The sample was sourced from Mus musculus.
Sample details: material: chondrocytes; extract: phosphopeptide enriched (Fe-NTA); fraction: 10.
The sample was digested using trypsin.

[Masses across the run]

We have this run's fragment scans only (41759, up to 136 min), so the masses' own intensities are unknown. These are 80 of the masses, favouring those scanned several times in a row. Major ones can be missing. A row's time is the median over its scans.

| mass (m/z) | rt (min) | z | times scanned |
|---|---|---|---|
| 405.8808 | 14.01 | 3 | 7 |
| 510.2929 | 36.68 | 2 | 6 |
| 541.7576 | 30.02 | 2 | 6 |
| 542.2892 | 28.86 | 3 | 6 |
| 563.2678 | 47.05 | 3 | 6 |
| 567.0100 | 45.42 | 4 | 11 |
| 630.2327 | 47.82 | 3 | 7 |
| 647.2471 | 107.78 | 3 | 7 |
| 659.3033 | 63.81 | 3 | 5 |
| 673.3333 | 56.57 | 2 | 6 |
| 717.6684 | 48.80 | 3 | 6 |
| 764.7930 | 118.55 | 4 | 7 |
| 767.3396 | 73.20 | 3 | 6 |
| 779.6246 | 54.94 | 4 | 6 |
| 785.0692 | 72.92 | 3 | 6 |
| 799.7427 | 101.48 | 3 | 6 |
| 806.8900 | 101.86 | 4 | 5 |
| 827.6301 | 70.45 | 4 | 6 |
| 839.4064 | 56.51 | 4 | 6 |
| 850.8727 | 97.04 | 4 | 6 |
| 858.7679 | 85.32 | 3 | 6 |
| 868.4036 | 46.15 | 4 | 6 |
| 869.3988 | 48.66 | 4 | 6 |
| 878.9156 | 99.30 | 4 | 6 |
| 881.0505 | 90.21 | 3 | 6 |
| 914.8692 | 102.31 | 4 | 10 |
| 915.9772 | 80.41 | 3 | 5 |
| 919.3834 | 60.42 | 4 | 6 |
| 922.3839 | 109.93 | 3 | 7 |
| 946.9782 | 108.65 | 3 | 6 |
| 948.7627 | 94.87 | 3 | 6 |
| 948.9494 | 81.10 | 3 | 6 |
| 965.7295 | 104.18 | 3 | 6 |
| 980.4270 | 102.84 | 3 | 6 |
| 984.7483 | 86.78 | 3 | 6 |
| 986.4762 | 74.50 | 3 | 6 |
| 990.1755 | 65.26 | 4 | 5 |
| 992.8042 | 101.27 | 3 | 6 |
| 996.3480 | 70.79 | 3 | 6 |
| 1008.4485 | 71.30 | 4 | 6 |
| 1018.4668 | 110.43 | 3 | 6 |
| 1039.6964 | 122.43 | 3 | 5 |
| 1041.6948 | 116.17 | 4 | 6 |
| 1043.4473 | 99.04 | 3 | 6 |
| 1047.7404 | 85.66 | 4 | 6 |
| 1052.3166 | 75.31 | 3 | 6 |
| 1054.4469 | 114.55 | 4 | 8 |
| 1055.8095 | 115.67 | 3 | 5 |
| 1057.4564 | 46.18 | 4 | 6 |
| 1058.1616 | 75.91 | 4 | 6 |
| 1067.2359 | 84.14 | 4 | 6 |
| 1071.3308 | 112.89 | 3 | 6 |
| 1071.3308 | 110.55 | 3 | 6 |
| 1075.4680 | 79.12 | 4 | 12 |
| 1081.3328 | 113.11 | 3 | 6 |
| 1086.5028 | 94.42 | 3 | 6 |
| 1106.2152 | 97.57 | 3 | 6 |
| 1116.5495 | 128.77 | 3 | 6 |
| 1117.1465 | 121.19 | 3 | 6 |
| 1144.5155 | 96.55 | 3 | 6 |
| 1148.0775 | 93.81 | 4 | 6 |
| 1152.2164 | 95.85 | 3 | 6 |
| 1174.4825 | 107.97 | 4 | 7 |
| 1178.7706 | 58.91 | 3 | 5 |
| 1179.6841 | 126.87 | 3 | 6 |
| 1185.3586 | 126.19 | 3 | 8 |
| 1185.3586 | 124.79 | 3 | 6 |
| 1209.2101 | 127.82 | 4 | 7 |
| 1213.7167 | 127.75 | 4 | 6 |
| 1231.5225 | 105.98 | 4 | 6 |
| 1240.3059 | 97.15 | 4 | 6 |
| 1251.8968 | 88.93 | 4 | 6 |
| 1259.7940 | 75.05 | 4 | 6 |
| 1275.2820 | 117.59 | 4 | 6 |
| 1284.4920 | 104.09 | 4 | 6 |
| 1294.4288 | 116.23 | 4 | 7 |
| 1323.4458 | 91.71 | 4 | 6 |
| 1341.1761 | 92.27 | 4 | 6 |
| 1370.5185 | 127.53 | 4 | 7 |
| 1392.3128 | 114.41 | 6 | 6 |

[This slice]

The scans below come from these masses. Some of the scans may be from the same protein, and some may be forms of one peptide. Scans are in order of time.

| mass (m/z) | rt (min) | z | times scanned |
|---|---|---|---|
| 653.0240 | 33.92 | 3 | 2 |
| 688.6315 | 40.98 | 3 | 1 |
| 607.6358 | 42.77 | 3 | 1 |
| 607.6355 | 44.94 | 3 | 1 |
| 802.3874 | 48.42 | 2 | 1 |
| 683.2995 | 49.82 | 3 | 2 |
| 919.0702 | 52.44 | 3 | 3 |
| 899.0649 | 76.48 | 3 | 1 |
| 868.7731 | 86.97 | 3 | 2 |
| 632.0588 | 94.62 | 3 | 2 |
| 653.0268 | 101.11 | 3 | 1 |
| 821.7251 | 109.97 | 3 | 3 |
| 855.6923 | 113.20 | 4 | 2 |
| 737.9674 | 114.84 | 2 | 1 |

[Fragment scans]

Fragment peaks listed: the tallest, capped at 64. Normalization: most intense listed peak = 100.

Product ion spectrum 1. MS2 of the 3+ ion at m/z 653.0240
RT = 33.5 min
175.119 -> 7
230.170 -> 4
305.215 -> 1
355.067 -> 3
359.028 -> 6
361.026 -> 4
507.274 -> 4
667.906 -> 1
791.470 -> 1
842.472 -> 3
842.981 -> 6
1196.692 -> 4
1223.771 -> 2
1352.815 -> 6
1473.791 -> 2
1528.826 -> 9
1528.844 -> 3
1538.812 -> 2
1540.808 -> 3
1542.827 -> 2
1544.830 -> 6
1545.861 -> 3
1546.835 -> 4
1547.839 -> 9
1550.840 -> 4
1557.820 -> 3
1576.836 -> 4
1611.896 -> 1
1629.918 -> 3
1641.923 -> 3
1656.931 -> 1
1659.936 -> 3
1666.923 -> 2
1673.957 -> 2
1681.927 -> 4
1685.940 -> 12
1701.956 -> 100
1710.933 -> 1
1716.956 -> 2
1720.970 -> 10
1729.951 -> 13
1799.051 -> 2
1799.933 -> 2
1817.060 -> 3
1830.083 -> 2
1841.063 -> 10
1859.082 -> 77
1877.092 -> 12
Assignment: [TMTpro]-SDEK[TMTpro]S[Phospho]K[TMTpro]DR (90%)
Source protein: RNA-binding protein with serine-rich domain 1 (Rnps1, Q99M28)
Marked peaks: 175.119: y1 | 1352.815: y6-H3PO4 | 842.981: b7-H3PO4^2+ | 507.274: b2 | 1223.771: y5-H3PO4 | 305.215: tag ion | 791.470: y4-H3PO4

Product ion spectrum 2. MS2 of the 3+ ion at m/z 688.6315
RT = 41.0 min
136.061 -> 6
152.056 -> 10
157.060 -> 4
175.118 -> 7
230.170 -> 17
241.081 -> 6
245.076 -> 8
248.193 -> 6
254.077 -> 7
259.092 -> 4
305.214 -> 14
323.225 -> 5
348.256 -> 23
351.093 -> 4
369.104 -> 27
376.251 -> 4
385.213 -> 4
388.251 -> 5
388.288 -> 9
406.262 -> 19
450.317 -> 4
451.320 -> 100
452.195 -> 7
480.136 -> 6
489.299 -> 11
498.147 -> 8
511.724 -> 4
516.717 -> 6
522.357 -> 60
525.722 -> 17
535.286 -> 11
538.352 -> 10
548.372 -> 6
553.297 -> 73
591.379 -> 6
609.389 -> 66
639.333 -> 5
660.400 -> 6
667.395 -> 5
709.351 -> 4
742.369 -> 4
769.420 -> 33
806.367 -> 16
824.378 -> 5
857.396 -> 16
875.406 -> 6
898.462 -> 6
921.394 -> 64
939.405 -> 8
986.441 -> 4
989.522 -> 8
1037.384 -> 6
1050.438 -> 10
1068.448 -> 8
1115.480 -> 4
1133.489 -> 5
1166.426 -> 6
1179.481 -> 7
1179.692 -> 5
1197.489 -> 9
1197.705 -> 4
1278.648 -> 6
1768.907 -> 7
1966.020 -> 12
Assignment: [TMTpro]-TM[Oxidation]SS[Phospho]DDEEC[Carbamidomethyl]SAK[TMTpro] (55%) or [TMTpro]-TM[Oxidation]S[Phospho]SDDEEC[Carbamidomethyl]SAK[TMTpro] (40%)
Too few site-determining ions to place the modification firmly.
Source protein: Integrator complex subunit 10 (Ints10, Q8K2A7)
Marked peaks under the best match: 451.320: y1 | 553.297: b2 | 609.389: y3 | 522.357: y2 | 769.420: y4 | 406.262: b1 | 305.214: tag ion | 489.299: b2-CH4SO | 535.286: b2-H2O | 1197.489: b8-H3PO4 | 939.405: b6-H3PO4 | 1068.448: b7-H3PO4 | 245.076: internal-DE | 1166.426: b7 | 241.081: internal-EE-H2O | 1037.384: b6 | 898.462: y5 | 591.379: y3-H2O | 824.378: b5-H3PO4 | 385.213: y4^2+ | 259.092: internal-EE | 709.351: b4-H3PO4

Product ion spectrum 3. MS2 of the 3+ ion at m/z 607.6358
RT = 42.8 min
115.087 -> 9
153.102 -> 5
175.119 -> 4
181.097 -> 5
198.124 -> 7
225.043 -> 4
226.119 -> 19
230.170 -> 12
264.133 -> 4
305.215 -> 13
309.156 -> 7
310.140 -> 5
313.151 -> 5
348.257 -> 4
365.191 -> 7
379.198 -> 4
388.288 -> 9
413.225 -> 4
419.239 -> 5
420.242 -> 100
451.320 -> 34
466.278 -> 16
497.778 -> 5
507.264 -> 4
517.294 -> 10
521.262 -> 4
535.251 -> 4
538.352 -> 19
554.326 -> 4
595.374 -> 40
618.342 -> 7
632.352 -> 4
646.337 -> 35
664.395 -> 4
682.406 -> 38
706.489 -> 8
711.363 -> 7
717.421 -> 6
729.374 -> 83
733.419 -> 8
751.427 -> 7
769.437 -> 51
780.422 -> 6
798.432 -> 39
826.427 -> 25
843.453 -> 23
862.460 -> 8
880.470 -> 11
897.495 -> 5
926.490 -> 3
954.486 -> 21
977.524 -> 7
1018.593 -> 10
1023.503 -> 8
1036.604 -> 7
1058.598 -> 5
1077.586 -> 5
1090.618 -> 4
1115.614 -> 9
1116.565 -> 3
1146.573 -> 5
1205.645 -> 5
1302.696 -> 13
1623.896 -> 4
Assignment: [TMTpro]-DPET[Phospho]PQSSGSK[TMTpro] (99%)
Source protein: Cell division cycle-associated protein 3 (Cdca3, Q99M54)
Marked peaks: 420.242: b1 | 729.374: b4-H3PO4 | 769.437: y5 | 595.374: y3 | 682.406: y4 | 646.337: b3 | 451.320: y1 | 826.427: b5-H3PO4 | 954.486: b6-H3PO4 | 226.119: internal-PQ | 538.352: y2 | 305.215: tag ion | 880.470: y6-NH3 | 517.294: b2 | 198.124: internal-PQ-CO | 618.342: a3 | 751.427: y5-H2O | 977.524: y7-NH3 | 497.778: y7^2+ | 313.151: internal-PQS | 897.495: y6 | 1077.586: y8-H3PO4 | 664.395: y4-H2O

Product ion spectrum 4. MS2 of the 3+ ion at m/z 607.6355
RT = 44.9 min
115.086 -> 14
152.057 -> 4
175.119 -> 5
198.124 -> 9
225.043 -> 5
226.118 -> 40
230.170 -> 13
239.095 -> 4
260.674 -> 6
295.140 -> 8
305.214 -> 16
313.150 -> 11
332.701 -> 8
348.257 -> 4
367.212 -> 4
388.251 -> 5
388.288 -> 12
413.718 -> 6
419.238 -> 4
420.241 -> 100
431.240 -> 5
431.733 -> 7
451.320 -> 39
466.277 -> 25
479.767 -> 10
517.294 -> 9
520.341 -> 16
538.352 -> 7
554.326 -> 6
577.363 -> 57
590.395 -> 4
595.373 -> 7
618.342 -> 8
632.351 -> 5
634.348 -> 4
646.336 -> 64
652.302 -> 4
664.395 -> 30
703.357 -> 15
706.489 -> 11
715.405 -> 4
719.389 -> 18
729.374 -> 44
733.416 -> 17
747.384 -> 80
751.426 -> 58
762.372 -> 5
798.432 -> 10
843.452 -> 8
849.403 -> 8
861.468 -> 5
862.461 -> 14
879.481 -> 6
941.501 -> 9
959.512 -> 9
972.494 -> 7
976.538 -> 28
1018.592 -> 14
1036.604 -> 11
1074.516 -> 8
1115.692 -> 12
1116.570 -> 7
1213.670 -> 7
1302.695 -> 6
The same precursor as scan 3, but 2 min later. A modification may sit on another residue here, which would move the fragments between the two sites. Shared peaks include that scan's b1, b2, b3 and y1.
Assignment: [TMTpro]-DPETPQSSGS[Phospho]K[TMTpro] (50%) or [TMTpro]-DPETPQSS[Phospho]GSK[TMTpro] (45%)
Too few site-determining ions to place the modification firmly.
Source protein: Cell division cycle-associated protein 3 (Cdca3, Q99M54)
Marked peaks under the best match: 420.241: b1 | 747.384: b4 | 646.336: b3 | 751.426: y5-H3PO4 | 577.363: y3-H3PO4 | 729.374: b4-H2O | 226.118: internal-PQ | 451.320: y1 | 664.395: y4-H3PO4 | 976.538: y7-H3PO4 | 719.389: a4 | 305.214: tag ion | 520.341: y2-H3PO4 | 313.150: internal-PQS | 198.124: internal-PQ-CO | 517.294: b2 | 332.701: y4-H3PO4^2+ | 849.403: y5 | 295.140: internal-PQS-H2O | 618.342: a3 | 1074.516: y7 | 972.494: b6 | 879.481: y6-H3PO4 | 260.674: y2-H3PO4^2+ | 762.372: y4

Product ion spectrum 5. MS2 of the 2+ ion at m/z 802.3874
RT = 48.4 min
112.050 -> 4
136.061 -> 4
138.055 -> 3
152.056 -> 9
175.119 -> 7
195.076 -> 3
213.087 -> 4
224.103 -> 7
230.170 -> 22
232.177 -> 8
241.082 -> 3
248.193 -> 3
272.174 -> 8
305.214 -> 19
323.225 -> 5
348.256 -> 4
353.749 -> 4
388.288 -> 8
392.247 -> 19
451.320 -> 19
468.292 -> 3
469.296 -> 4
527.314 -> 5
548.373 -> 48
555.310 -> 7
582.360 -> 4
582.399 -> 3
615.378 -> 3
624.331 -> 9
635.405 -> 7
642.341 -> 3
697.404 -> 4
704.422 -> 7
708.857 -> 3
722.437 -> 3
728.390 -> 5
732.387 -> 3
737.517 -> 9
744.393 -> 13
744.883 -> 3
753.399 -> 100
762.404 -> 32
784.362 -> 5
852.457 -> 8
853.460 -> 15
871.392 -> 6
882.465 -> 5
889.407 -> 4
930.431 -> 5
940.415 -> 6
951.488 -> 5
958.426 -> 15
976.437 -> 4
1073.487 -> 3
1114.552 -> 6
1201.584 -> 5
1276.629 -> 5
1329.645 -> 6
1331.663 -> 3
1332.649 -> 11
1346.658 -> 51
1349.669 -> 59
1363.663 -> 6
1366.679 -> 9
Assignment: [TMTpro]-SYS[Phospho]C[Carbamidomethyl]SSPK[TMTpro] (85%) or [TMTpro]-SYSC[Carbamidomethyl]S[Phospho]SPK[TMTpro] (10%) or [TMTpro]-SYSC[Carbamidomethyl]SS[Phospho]PK[TMTpro] (5%)
Too few site-determining ions to place the modification firmly.
Source protein: Rho guanine nucleotide exchange factor 28 (Arhgef28, P97433)
Marked peaks under the best match: 753.399: p-H3PO4^2+ | 548.373: y2 | 451.320: y1 | 392.247: b1 | 305.214: tag ion | 958.426: b6-H3PO4 | 624.331: b3-H3PO4 | 704.422: y4-H2O | 635.405: y3 | 555.310: b2 | 871.392: b5-H3PO4 | 1114.552: y7-H3PO4 | 951.488: y6-H3PO4 | 784.362: b4-H3PO4 | 882.465: y5 | 527.314: a2 | 722.437: y4

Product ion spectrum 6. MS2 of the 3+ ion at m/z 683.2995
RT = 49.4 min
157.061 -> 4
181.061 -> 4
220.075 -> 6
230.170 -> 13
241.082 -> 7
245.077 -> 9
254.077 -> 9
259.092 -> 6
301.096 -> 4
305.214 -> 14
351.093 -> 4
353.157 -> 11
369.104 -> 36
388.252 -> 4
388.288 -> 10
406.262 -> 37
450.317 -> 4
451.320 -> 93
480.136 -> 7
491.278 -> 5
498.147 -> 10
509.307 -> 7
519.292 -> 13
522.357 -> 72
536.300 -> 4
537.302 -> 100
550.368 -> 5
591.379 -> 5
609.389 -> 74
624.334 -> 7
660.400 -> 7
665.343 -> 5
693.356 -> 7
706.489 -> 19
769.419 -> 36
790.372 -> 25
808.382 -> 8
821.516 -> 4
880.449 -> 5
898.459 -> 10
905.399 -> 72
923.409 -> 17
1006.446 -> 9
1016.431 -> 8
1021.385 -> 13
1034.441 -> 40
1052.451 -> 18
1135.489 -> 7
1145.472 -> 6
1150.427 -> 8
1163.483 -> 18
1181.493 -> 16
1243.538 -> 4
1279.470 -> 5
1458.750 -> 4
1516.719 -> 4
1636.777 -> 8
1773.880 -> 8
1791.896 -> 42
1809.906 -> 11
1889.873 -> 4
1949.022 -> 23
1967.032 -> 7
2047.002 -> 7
Assignment: [TMTpro]-TMSS[Phospho]DDEEC[Carbamidomethyl]SAK[TMTpro] (98%)
Source protein: Integrator complex subunit 10 (Ints10, Q8K2A7)
Marked peaks: 537.302: b2 | 451.320: y1 | 609.389: y3 | 522.357: y2 | 406.262: b1 | 769.419: y4 | 1052.451: b7-H3PO4 | 923.409: b6-H3PO4 | 1181.493: b8-H3PO4 | 305.214: tag ion | 1021.385: b6 | 519.292: b2-H2O | 898.459: y5 | 245.077: internal-DE | 1150.427: b7 | 808.382: b5-H3PO4 | 624.334: b3 | 509.307: a2 | 241.082: internal-EE-H2O | 693.356: b4-H3PO4 | 259.092: internal-EE | 1279.470: b8 | 591.379: y3-H2O | 880.449: y5-H2O

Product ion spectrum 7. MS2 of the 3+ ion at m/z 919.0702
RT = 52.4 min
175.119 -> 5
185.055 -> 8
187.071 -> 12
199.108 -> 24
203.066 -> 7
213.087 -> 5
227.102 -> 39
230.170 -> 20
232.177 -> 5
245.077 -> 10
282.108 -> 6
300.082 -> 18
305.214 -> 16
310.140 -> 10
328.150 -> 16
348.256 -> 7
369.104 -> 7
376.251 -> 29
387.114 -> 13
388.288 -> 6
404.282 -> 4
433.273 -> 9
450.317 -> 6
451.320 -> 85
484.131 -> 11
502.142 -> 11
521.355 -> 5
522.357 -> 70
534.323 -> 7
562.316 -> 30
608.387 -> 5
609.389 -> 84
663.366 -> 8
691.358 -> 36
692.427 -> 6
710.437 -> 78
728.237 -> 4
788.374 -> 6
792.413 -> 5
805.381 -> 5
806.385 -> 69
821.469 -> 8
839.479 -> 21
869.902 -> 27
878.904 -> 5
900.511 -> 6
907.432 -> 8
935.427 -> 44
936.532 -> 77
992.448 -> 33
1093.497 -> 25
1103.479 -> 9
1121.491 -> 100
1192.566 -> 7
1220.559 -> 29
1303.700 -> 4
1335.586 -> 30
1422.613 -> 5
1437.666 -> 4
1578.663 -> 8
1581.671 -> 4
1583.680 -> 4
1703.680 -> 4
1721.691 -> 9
Assignment: [TMTpro]-AGEEDEGEVDSDS[Phospho]DPETSAK[TMTpro] (85%) or [TMTpro]-AGEEDEGEVDS[Phospho]DSDPETSAK[TMTpro] (15%)
Too few site-determining ions to place the modification firmly.
Source protein: Neuroblastoma amplified sequence (Nbas, E9Q411)
Marked peaks under the best match: 1121.491: b8 | 451.320: y1 | 609.389: y3 | 710.437: y4 | 936.532: y6 | 522.357: y2 | 806.385: b5 | 935.427: b6 | 227.102: internal-PE | 691.358: b4 | 992.448: b7 | 1335.586: b10 | 562.316: b3 | 1220.559: b9 | 376.251: b1 | 1093.497: a8 | 199.108: internal-PE-CO | 839.479: y5 | 328.150: internal-PET | 305.214: tag ion | 187.071: internal-GE | 310.140: internal-PET-H2O | 245.077: internal-ED | 433.273: b2 | 1721.691: b14-H3PO4 | 1103.479: b8-H2O | 185.055: internal-DS-H2O | 821.469: y5-H2O | 663.366: a4 | 907.432: a6 | 534.323: a3 | 1192.566: a9 | 348.256: a1 | 203.066: internal-DS | 692.427: y4-H2O | 788.374: b5-H2O | 213.087: internal-DP | 1422.613: b11 | 1437.666: y11-H3PO4

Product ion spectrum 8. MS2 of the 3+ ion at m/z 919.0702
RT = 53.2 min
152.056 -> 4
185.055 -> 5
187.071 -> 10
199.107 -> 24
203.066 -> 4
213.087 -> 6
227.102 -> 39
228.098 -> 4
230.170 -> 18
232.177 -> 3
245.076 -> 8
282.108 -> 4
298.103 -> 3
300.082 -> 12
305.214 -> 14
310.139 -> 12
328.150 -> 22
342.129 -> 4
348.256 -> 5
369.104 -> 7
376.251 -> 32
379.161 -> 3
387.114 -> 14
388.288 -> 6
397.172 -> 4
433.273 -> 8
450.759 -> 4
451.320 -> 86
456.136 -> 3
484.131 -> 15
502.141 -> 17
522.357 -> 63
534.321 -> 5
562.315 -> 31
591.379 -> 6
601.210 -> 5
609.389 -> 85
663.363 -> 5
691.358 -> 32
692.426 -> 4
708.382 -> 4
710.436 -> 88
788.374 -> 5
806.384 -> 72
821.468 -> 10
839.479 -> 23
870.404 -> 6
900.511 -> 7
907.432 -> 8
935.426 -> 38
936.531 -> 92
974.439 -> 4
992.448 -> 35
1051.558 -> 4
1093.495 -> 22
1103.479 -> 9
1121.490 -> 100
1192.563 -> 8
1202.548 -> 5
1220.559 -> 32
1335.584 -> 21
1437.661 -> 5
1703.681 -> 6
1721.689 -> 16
The same precursor as scan 7. The peaks in common include that scan's b9, b10, y1, y2, y3, y4, y5 and y6.
Assignment: [TMTpro]-AGEEDEGEVDSDS[Phospho]DPETSAK[TMTpro] (55%) or [TMTpro]-AGEEDEGEVDS[Phospho]DSDPETSAK[TMTpro] (45%)
Too few site-determining ions to place the modification firmly.
Source protein: Neuroblastoma amplified sequence (Nbas, E9Q411)
Marked peaks under the best match: 1121.490: b8 | 936.531: y6 | 710.436: y4 | 451.320: y1 | 609.389: y3 | 806.384: b5 | 522.357: y2 | 227.102: internal-PE | 935.426: b6 | 992.448: b7 | 1220.559: b9 | 376.251: b1 | 691.358: b4 | 562.315: b3 | 199.107: internal-PE-CO | 839.479: y5 | 328.150: internal-PET | 1093.495: a8 | 1335.584: b10 | 1721.689: b14-H3PO4 | 305.214: tag ion | 310.139: internal-PET-H2O | 187.071: internal-GE | 821.468: y5-H2O | 1103.479: b8-H2O | 1192.563: a9 | 245.076: internal-ED | 433.273: b2 | 907.432: a6 | 213.087: internal-DP | 591.379: y3-H2O | 348.256: a1 | 663.363: a4 | 788.374: b5-H2O | 1202.548: b9-H2O | 185.055: internal-DS-H2O | 1437.661: y11-H3PO4 | 534.321: a3 | 692.426: y4-H2O | 974.439: b7-H2O | 342.129: internal-DPE | 1051.558: y7 | 203.066: internal-DS

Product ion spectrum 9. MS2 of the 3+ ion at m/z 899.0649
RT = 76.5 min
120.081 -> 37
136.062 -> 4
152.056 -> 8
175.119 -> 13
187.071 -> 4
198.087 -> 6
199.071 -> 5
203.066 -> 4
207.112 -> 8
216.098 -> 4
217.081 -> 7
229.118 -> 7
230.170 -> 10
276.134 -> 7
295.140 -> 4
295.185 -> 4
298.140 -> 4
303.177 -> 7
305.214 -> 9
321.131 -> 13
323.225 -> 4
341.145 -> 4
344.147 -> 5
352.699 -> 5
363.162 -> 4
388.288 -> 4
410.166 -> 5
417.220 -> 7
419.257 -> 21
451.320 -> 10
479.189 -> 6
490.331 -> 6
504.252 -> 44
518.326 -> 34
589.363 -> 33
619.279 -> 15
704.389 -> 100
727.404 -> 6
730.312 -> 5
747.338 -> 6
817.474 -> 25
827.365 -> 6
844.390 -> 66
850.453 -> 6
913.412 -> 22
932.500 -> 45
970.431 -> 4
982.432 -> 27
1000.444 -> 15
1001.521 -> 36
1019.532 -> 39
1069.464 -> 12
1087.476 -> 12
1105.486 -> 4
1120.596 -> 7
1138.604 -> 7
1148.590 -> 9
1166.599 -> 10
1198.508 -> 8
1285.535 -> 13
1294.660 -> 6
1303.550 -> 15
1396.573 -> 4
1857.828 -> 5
Assignment: [TMTpro]-NVADLDSFQSESSS[Phospho]PQDSNQR (95%)
Source protein: Rho guanine nucleotide exchange factor 28 (Arhgef28, P97433)
Marked peaks: 704.389: b4 | 844.390: y7 | 932.500: b6 | 504.252: y4 | 1019.532: b7 | 120.081: Imm-F | 1001.521: b7-H2O | 518.326: b2 | 589.363: b3 | 817.474: b5 | 913.412: y8-H3PO4 | 419.257: b1 | 1000.444: y9-H3PO4 | 619.279: y5 | 1303.550: y12-H3PO4 | 175.119: y1 | 1087.476: y10-H3PO4 | 1166.599: b8 | 1148.590: b8-H2O | 305.214: tag ion | 229.118: internal-DL | 417.220: y3 | 303.177: y2 | 217.081: internal-SE | 1138.604: a8 | 276.134: internal-FQ | 747.338: y6 | 827.365: y7-NH3 | 198.087: internal-QS-H2O | 490.331: a2 | 1294.660: b9 | 199.071: internal-SE-H2O | 344.147: internal-DLD | 730.312: y6-NH3 | 341.145: internal-PQD | 216.098: internal-QS | 203.066: internal-DS | 187.071: internal-AD

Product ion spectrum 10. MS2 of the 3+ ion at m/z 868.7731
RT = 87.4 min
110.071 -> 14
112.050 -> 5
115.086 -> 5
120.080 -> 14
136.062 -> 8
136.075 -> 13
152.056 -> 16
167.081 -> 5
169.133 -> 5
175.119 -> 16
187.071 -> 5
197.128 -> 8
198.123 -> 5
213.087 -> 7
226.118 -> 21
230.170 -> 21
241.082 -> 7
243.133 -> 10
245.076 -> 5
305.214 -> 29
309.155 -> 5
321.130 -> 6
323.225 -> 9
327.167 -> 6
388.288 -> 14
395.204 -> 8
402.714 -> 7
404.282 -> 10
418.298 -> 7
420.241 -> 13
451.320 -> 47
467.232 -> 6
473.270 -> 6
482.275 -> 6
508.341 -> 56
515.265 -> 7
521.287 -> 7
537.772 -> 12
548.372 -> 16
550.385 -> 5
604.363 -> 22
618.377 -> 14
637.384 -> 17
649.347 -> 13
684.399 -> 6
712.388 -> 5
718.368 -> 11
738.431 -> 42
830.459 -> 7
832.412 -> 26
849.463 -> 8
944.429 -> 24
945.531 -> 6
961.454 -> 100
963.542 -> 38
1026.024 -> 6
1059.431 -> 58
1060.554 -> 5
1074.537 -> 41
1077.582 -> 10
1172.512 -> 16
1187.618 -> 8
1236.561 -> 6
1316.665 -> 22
Assignment: [TMTpro]-DTQS[Phospho]NELIEINPQTEGK[TMTpro] (99%)
Source protein: Collagen alpha-1(XVI) chain (Col16a1, Q8BLX7)
Marked peaks: 961.454: b6-H3PO4 | 1059.431: b6 | 508.341: y2 | 451.320: y1 | 738.431: y4 | 1074.537: b7-H3PO4 | 963.542: y6 | 305.214: tag ion | 832.412: b5-H3PO4 | 1316.665: b9-H3PO4 | 226.118: internal-PQ | 637.384: y3 | 1172.512: b7 | 649.347: b3 | 420.241: b1 | 718.368: b4-H3PO4 | 1077.582: y7 | 243.133: internal-EL | 1187.618: b8-H3PO4 | 849.463: y5-NH3 | 521.287: b2 | 945.531: y6-H2O | 473.270: y6-H2O^2+ | 482.275: y6^2+ | 327.167: internal-PQT | 187.071: internal-EG | 198.123: internal-PQ-CO | 309.155: internal-PQT-H2O | 1060.554: y7-NH3

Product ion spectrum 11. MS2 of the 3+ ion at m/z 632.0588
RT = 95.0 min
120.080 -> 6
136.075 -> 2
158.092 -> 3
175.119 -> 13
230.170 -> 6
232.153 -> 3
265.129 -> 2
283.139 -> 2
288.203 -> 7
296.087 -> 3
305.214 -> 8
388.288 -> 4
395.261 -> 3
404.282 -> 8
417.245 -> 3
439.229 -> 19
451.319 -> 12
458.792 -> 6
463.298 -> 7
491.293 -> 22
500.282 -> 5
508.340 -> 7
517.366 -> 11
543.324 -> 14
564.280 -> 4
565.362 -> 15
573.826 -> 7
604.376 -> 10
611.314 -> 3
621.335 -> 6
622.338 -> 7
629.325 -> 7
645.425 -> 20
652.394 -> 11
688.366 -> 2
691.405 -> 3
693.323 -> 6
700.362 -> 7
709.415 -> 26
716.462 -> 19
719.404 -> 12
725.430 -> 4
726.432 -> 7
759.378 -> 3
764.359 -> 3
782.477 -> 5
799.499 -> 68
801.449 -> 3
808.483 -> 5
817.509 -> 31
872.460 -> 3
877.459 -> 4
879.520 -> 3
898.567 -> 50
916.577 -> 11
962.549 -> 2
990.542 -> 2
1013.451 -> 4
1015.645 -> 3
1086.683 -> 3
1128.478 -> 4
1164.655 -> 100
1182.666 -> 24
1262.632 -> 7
Assignment: [TMTpro]-VLQATVVAVGSGGK[TMTpro] (99%)
Source protein: 10 kDa heat shock protein, mitochondrial (Hspe1, Q64433)
Marked peaks: 799.499: b5-H2O | 898.567: b6-H2O | 817.509: b5 | 709.415: y5 | 645.425: b3 | 716.462: b4 | 565.362: y3 | 451.319: y1 | 652.394: y4 | 517.366: b2 | 916.577: b6 | 404.282: b1 | 305.214: tag ion | 508.340: y2 | 808.483: y6 | 691.405: y5-H2O | 879.520: y7 | 1086.683: b8 | 1015.645: b7

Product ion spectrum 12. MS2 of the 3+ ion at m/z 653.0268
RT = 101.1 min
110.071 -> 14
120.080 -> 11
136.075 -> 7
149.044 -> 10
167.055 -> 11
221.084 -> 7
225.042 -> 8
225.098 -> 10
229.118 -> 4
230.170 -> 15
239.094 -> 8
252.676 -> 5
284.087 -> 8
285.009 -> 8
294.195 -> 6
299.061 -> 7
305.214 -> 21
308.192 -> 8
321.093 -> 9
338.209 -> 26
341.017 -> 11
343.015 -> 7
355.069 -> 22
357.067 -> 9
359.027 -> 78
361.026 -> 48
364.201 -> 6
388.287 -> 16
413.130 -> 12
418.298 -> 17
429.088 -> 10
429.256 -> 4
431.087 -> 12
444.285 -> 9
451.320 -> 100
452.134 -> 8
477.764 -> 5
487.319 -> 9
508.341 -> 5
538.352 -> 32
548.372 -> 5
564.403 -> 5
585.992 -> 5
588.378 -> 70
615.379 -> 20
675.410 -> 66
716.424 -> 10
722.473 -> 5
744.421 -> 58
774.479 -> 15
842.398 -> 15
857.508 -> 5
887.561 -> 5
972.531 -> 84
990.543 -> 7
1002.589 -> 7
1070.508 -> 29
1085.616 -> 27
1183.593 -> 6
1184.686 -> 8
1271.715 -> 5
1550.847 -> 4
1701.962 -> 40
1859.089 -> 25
Assignment: [TMTpro]-LS[Phospho]QELDLVSHK[TMTpro] (99%)
Source protein: Nucleobindin-2 (Nucb2, P81117)
Marked peaks: 451.320: y1 | 972.531: b6-H3PO4 | 588.378: y2 | 675.410: y3 | 744.421: b4-H3PO4 | 1070.508: b6 | 1085.616: b7-H3PO4 | 338.209: y3^2+ | 305.214: tag ion | 615.379: b3-H3PO4 | 418.298: b1 | 774.479: y4 | 842.398: b4 | 110.071: Imm-H | 225.098: internal-SH | 487.319: b2-H3PO4 | 444.285: y5^2+ | 1184.686: b8-H3PO4 | 1002.589: y6 | 1183.593: b7 | 1271.715: b9-H3PO4 | 857.508: b5-H3PO4 | 887.561: y5 | 229.118: internal-LD

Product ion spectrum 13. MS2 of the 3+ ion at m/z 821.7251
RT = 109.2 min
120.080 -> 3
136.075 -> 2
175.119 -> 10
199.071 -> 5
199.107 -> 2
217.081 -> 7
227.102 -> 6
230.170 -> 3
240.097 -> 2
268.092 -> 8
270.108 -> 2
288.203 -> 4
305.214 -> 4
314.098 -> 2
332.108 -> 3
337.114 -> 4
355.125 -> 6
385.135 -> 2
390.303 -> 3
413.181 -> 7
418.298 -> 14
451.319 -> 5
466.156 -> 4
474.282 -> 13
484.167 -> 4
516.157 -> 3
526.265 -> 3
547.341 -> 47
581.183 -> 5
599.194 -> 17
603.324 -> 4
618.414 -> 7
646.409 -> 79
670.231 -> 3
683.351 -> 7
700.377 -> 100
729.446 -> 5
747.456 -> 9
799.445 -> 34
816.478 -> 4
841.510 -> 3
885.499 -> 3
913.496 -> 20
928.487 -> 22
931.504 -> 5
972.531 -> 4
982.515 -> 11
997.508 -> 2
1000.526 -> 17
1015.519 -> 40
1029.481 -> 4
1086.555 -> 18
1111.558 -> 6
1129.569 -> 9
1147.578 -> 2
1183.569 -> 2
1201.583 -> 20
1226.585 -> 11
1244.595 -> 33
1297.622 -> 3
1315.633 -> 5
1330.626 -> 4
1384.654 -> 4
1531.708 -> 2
Assignment: unknown

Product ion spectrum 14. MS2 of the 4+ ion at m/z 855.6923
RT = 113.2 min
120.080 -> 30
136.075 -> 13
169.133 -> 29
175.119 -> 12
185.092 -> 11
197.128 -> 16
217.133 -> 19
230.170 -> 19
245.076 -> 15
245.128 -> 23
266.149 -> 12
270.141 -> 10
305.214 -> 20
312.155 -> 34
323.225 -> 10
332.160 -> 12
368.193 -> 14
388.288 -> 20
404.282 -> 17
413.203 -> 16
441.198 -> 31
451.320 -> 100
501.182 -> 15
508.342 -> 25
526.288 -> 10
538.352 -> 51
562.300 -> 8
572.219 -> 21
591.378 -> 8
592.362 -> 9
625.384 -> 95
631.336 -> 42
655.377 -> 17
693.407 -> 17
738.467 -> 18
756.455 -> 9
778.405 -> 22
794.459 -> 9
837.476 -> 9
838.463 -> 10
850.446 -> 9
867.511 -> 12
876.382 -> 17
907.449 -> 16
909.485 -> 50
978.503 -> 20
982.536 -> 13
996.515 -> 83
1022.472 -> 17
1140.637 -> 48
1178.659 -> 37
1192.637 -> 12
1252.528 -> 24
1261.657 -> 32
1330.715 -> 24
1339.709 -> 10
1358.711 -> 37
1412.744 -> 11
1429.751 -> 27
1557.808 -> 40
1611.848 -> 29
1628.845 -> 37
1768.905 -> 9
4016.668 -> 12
Assignment: [TMTpro]-VSTTTDSPVS[Phospho]PAQAASPFIPVDELSSK[TMTpro] (99%)
Source protein: P2R1A-PPP2R2A-interacting phosphatase regulator 1 (Pabir1, Q9DB52)
Marked peaks: 451.320: y1 | 625.384: y3 | 996.515: b7 | 538.352: y2 | 909.485: b6 | 1557.808: b13-H3PO4 | 1358.711: b11-H3PO4 | 1178.659: y8 | 1628.845: b14-H3PO4 | 312.155: internal-PVD | 1261.657: b10-H3PO4 | 441.198: internal-PVDE | 120.080: Imm-F | 169.133: internal-PV-CO | 1429.751: b12-H3PO4 | 245.128: internal-PF | 978.503: b7-H2O | 305.214: tag ion | 217.133: internal-PF-CO | 738.467: y4 | 693.407: b4 | 404.282: b1 | 197.128: internal-PV | 245.076: internal-DE | 368.193: internal-PAQA | 982.536: y6 | 332.160: internal-SPF | 1192.637: b9 | 867.511: y5 | 185.092: internal-SP | 838.463: y13-H2O^2+ | 592.362: b3 | 794.459: b5

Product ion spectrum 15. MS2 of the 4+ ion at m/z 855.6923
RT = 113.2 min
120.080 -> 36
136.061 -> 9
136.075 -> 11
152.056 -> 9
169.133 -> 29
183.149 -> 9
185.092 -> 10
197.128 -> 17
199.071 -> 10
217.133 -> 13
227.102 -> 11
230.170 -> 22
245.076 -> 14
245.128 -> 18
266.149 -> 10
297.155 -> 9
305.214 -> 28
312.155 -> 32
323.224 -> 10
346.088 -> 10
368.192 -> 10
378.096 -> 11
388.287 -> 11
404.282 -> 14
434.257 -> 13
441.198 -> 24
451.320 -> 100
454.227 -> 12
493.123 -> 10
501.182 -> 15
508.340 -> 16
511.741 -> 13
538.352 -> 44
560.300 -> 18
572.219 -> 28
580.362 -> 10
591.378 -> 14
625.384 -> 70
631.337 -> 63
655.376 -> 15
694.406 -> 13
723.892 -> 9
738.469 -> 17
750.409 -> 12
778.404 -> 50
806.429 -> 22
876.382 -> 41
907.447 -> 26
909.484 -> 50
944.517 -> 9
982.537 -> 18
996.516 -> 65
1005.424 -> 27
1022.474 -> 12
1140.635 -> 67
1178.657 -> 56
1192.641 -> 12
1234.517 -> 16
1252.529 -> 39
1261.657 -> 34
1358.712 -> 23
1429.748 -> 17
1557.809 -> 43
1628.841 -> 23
The same precursor as scan 14 and at about the same time. The peaks in common include that scan's b7, b9, y1, y2, y3, y4, y6 and y8.
Assignment: [TMTpro]-VSTTTDSPVS[Phospho]PAQAASPFIPVDELSSK[TMTpro] (98%)
Source protein: P2R1A-PPP2R2A-interacting phosphatase regulator 1 (Pabir1, Q9DB52)
Marked peaks: 451.320: y1 | 625.384: y3 | 996.516: b7 | 1178.657: y8 | 909.484: b6 | 538.352: y2 | 1557.809: b13-H3PO4 | 120.080: Imm-F | 1261.657: b10-H3PO4 | 312.155: internal-PVD | 169.133: internal-PV-CO | 305.214: tag ion | 441.198: internal-PVDE | 1628.841: b14-H3PO4 | 1358.712: b11-H3PO4 | 245.128: internal-PF | 982.537: y6 | 1429.748: b12-H3PO4 | 738.469: y4 | 197.128: internal-PV | 404.282: b1 | 245.076: internal-DE | 217.133: internal-PF-CO | 434.257: y5^2+ | 1192.641: b9 | 368.192: internal-PAQA | 185.092: internal-SP | 297.155: internal-PAQ

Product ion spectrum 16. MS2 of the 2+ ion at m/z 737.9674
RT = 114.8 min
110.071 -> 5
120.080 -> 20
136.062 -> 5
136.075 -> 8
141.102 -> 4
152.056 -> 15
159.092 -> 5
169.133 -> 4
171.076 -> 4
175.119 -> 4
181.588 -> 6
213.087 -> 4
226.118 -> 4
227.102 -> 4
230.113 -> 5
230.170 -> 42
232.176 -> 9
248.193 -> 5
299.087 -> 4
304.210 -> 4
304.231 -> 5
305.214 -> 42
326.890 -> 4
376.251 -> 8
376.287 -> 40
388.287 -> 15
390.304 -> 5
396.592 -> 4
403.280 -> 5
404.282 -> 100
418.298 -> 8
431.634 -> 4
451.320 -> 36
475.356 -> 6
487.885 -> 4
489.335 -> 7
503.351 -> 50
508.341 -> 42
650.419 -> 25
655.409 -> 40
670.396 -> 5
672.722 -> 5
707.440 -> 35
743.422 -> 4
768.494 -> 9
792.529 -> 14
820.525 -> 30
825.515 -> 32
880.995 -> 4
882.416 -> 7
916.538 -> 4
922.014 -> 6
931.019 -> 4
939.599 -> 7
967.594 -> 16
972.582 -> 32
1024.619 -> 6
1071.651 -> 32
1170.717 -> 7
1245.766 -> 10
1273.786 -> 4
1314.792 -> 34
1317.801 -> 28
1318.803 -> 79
Assignment: [TMTpro]-VVFGLFGK[TMTpro] (99%)
Source protein: Peptidyl-prolyl cis-trans isomerase B (Ppib, P24369)
Marked peaks: 404.282: b1 | 503.351: b2 | 305.214: tag ion | 508.341: y2 | 655.409: y3 | 376.287: a1 | 451.320: y1 | 707.440: b4 | 1071.651: y7 | 972.582: y6 | 825.515: y5 | 820.525: b5 | 650.419: b3 | 120.080: Imm-F | 967.594: b6 | 792.529: a5 | 768.494: y4 | 939.599: a6 | 1024.619: b7 | 475.356: a2

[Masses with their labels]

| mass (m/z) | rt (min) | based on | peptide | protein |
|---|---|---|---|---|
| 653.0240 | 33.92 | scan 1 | [TMTpro]-SDEK[TMTpro]S[Phospho]K[TMTpro]DR | Rnps1 |
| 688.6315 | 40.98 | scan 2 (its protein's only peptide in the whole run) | [TMTpro]-TM[Oxidation]SS[Phospho]DDEEC[Carbamidomethyl]SAK[TMTpro] (site uncertain) | Ints10 (rests on one peptide) |
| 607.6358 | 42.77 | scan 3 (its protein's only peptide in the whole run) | [TMTpro]-DPET[Phospho]PQSSGSK[TMTpro] | Cdca3 (rests on one peptide) |
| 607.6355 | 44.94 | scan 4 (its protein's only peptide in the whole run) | [TMTpro]-DPETPQSSGS[Phospho]K[TMTpro] (site uncertain) | Cdca3 (rests on one peptide) |
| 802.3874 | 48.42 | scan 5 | [TMTpro]-SYS[Phospho]C[Carbamidomethyl]SSPK[TMTpro] (site uncertain) | Arhgef28 |
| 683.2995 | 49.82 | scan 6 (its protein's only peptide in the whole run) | [TMTpro]-TMSS[Phospho]DDEEC[Carbamidomethyl]SAK[TMTpro] | Ints10 (rests on one peptide) |
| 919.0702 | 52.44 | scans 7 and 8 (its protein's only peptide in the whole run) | [TMTpro]-AGEEDEGEVDSDS[Phospho]DPETSAK[TMTpro] (site uncertain) | Nbas (rests on one peptide) |
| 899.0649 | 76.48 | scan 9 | [TMTpro]-NVADLDSFQSESSS[Phospho]PQDSNQR | Arhgef28 |
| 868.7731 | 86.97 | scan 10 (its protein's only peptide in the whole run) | [TMTpro]-DTQS[Phospho]NELIEINPQTEGK[TMTpro] | Col16a1 (rests on one peptide) |
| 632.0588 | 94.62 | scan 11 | [TMTpro]-VLQATVVAVGSGGK[TMTpro] | Hspe1 |
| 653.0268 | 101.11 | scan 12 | [TMTpro]-LS[Phospho]QELDLVSHK[TMTpro] | Nucb2 |
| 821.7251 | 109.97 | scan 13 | unknown | - |
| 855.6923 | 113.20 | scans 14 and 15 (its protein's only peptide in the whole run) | [TMTpro]-VSTTTDSPVS[Phospho]PAQAASPFIPVDELSSK[TMTpro] | Pabir1 (rests on one peptide) |
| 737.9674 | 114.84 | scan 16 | [TMTpro]-VVFGLFGK[TMTpro] | Ppib |

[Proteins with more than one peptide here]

- Scans 5 and 9: 2 peptides of Rho guanine nucleotide exchange factor 28 (Arhgef28, P97433). These scans cover residues 555-562 and 1644-1664 of its 1700 residues.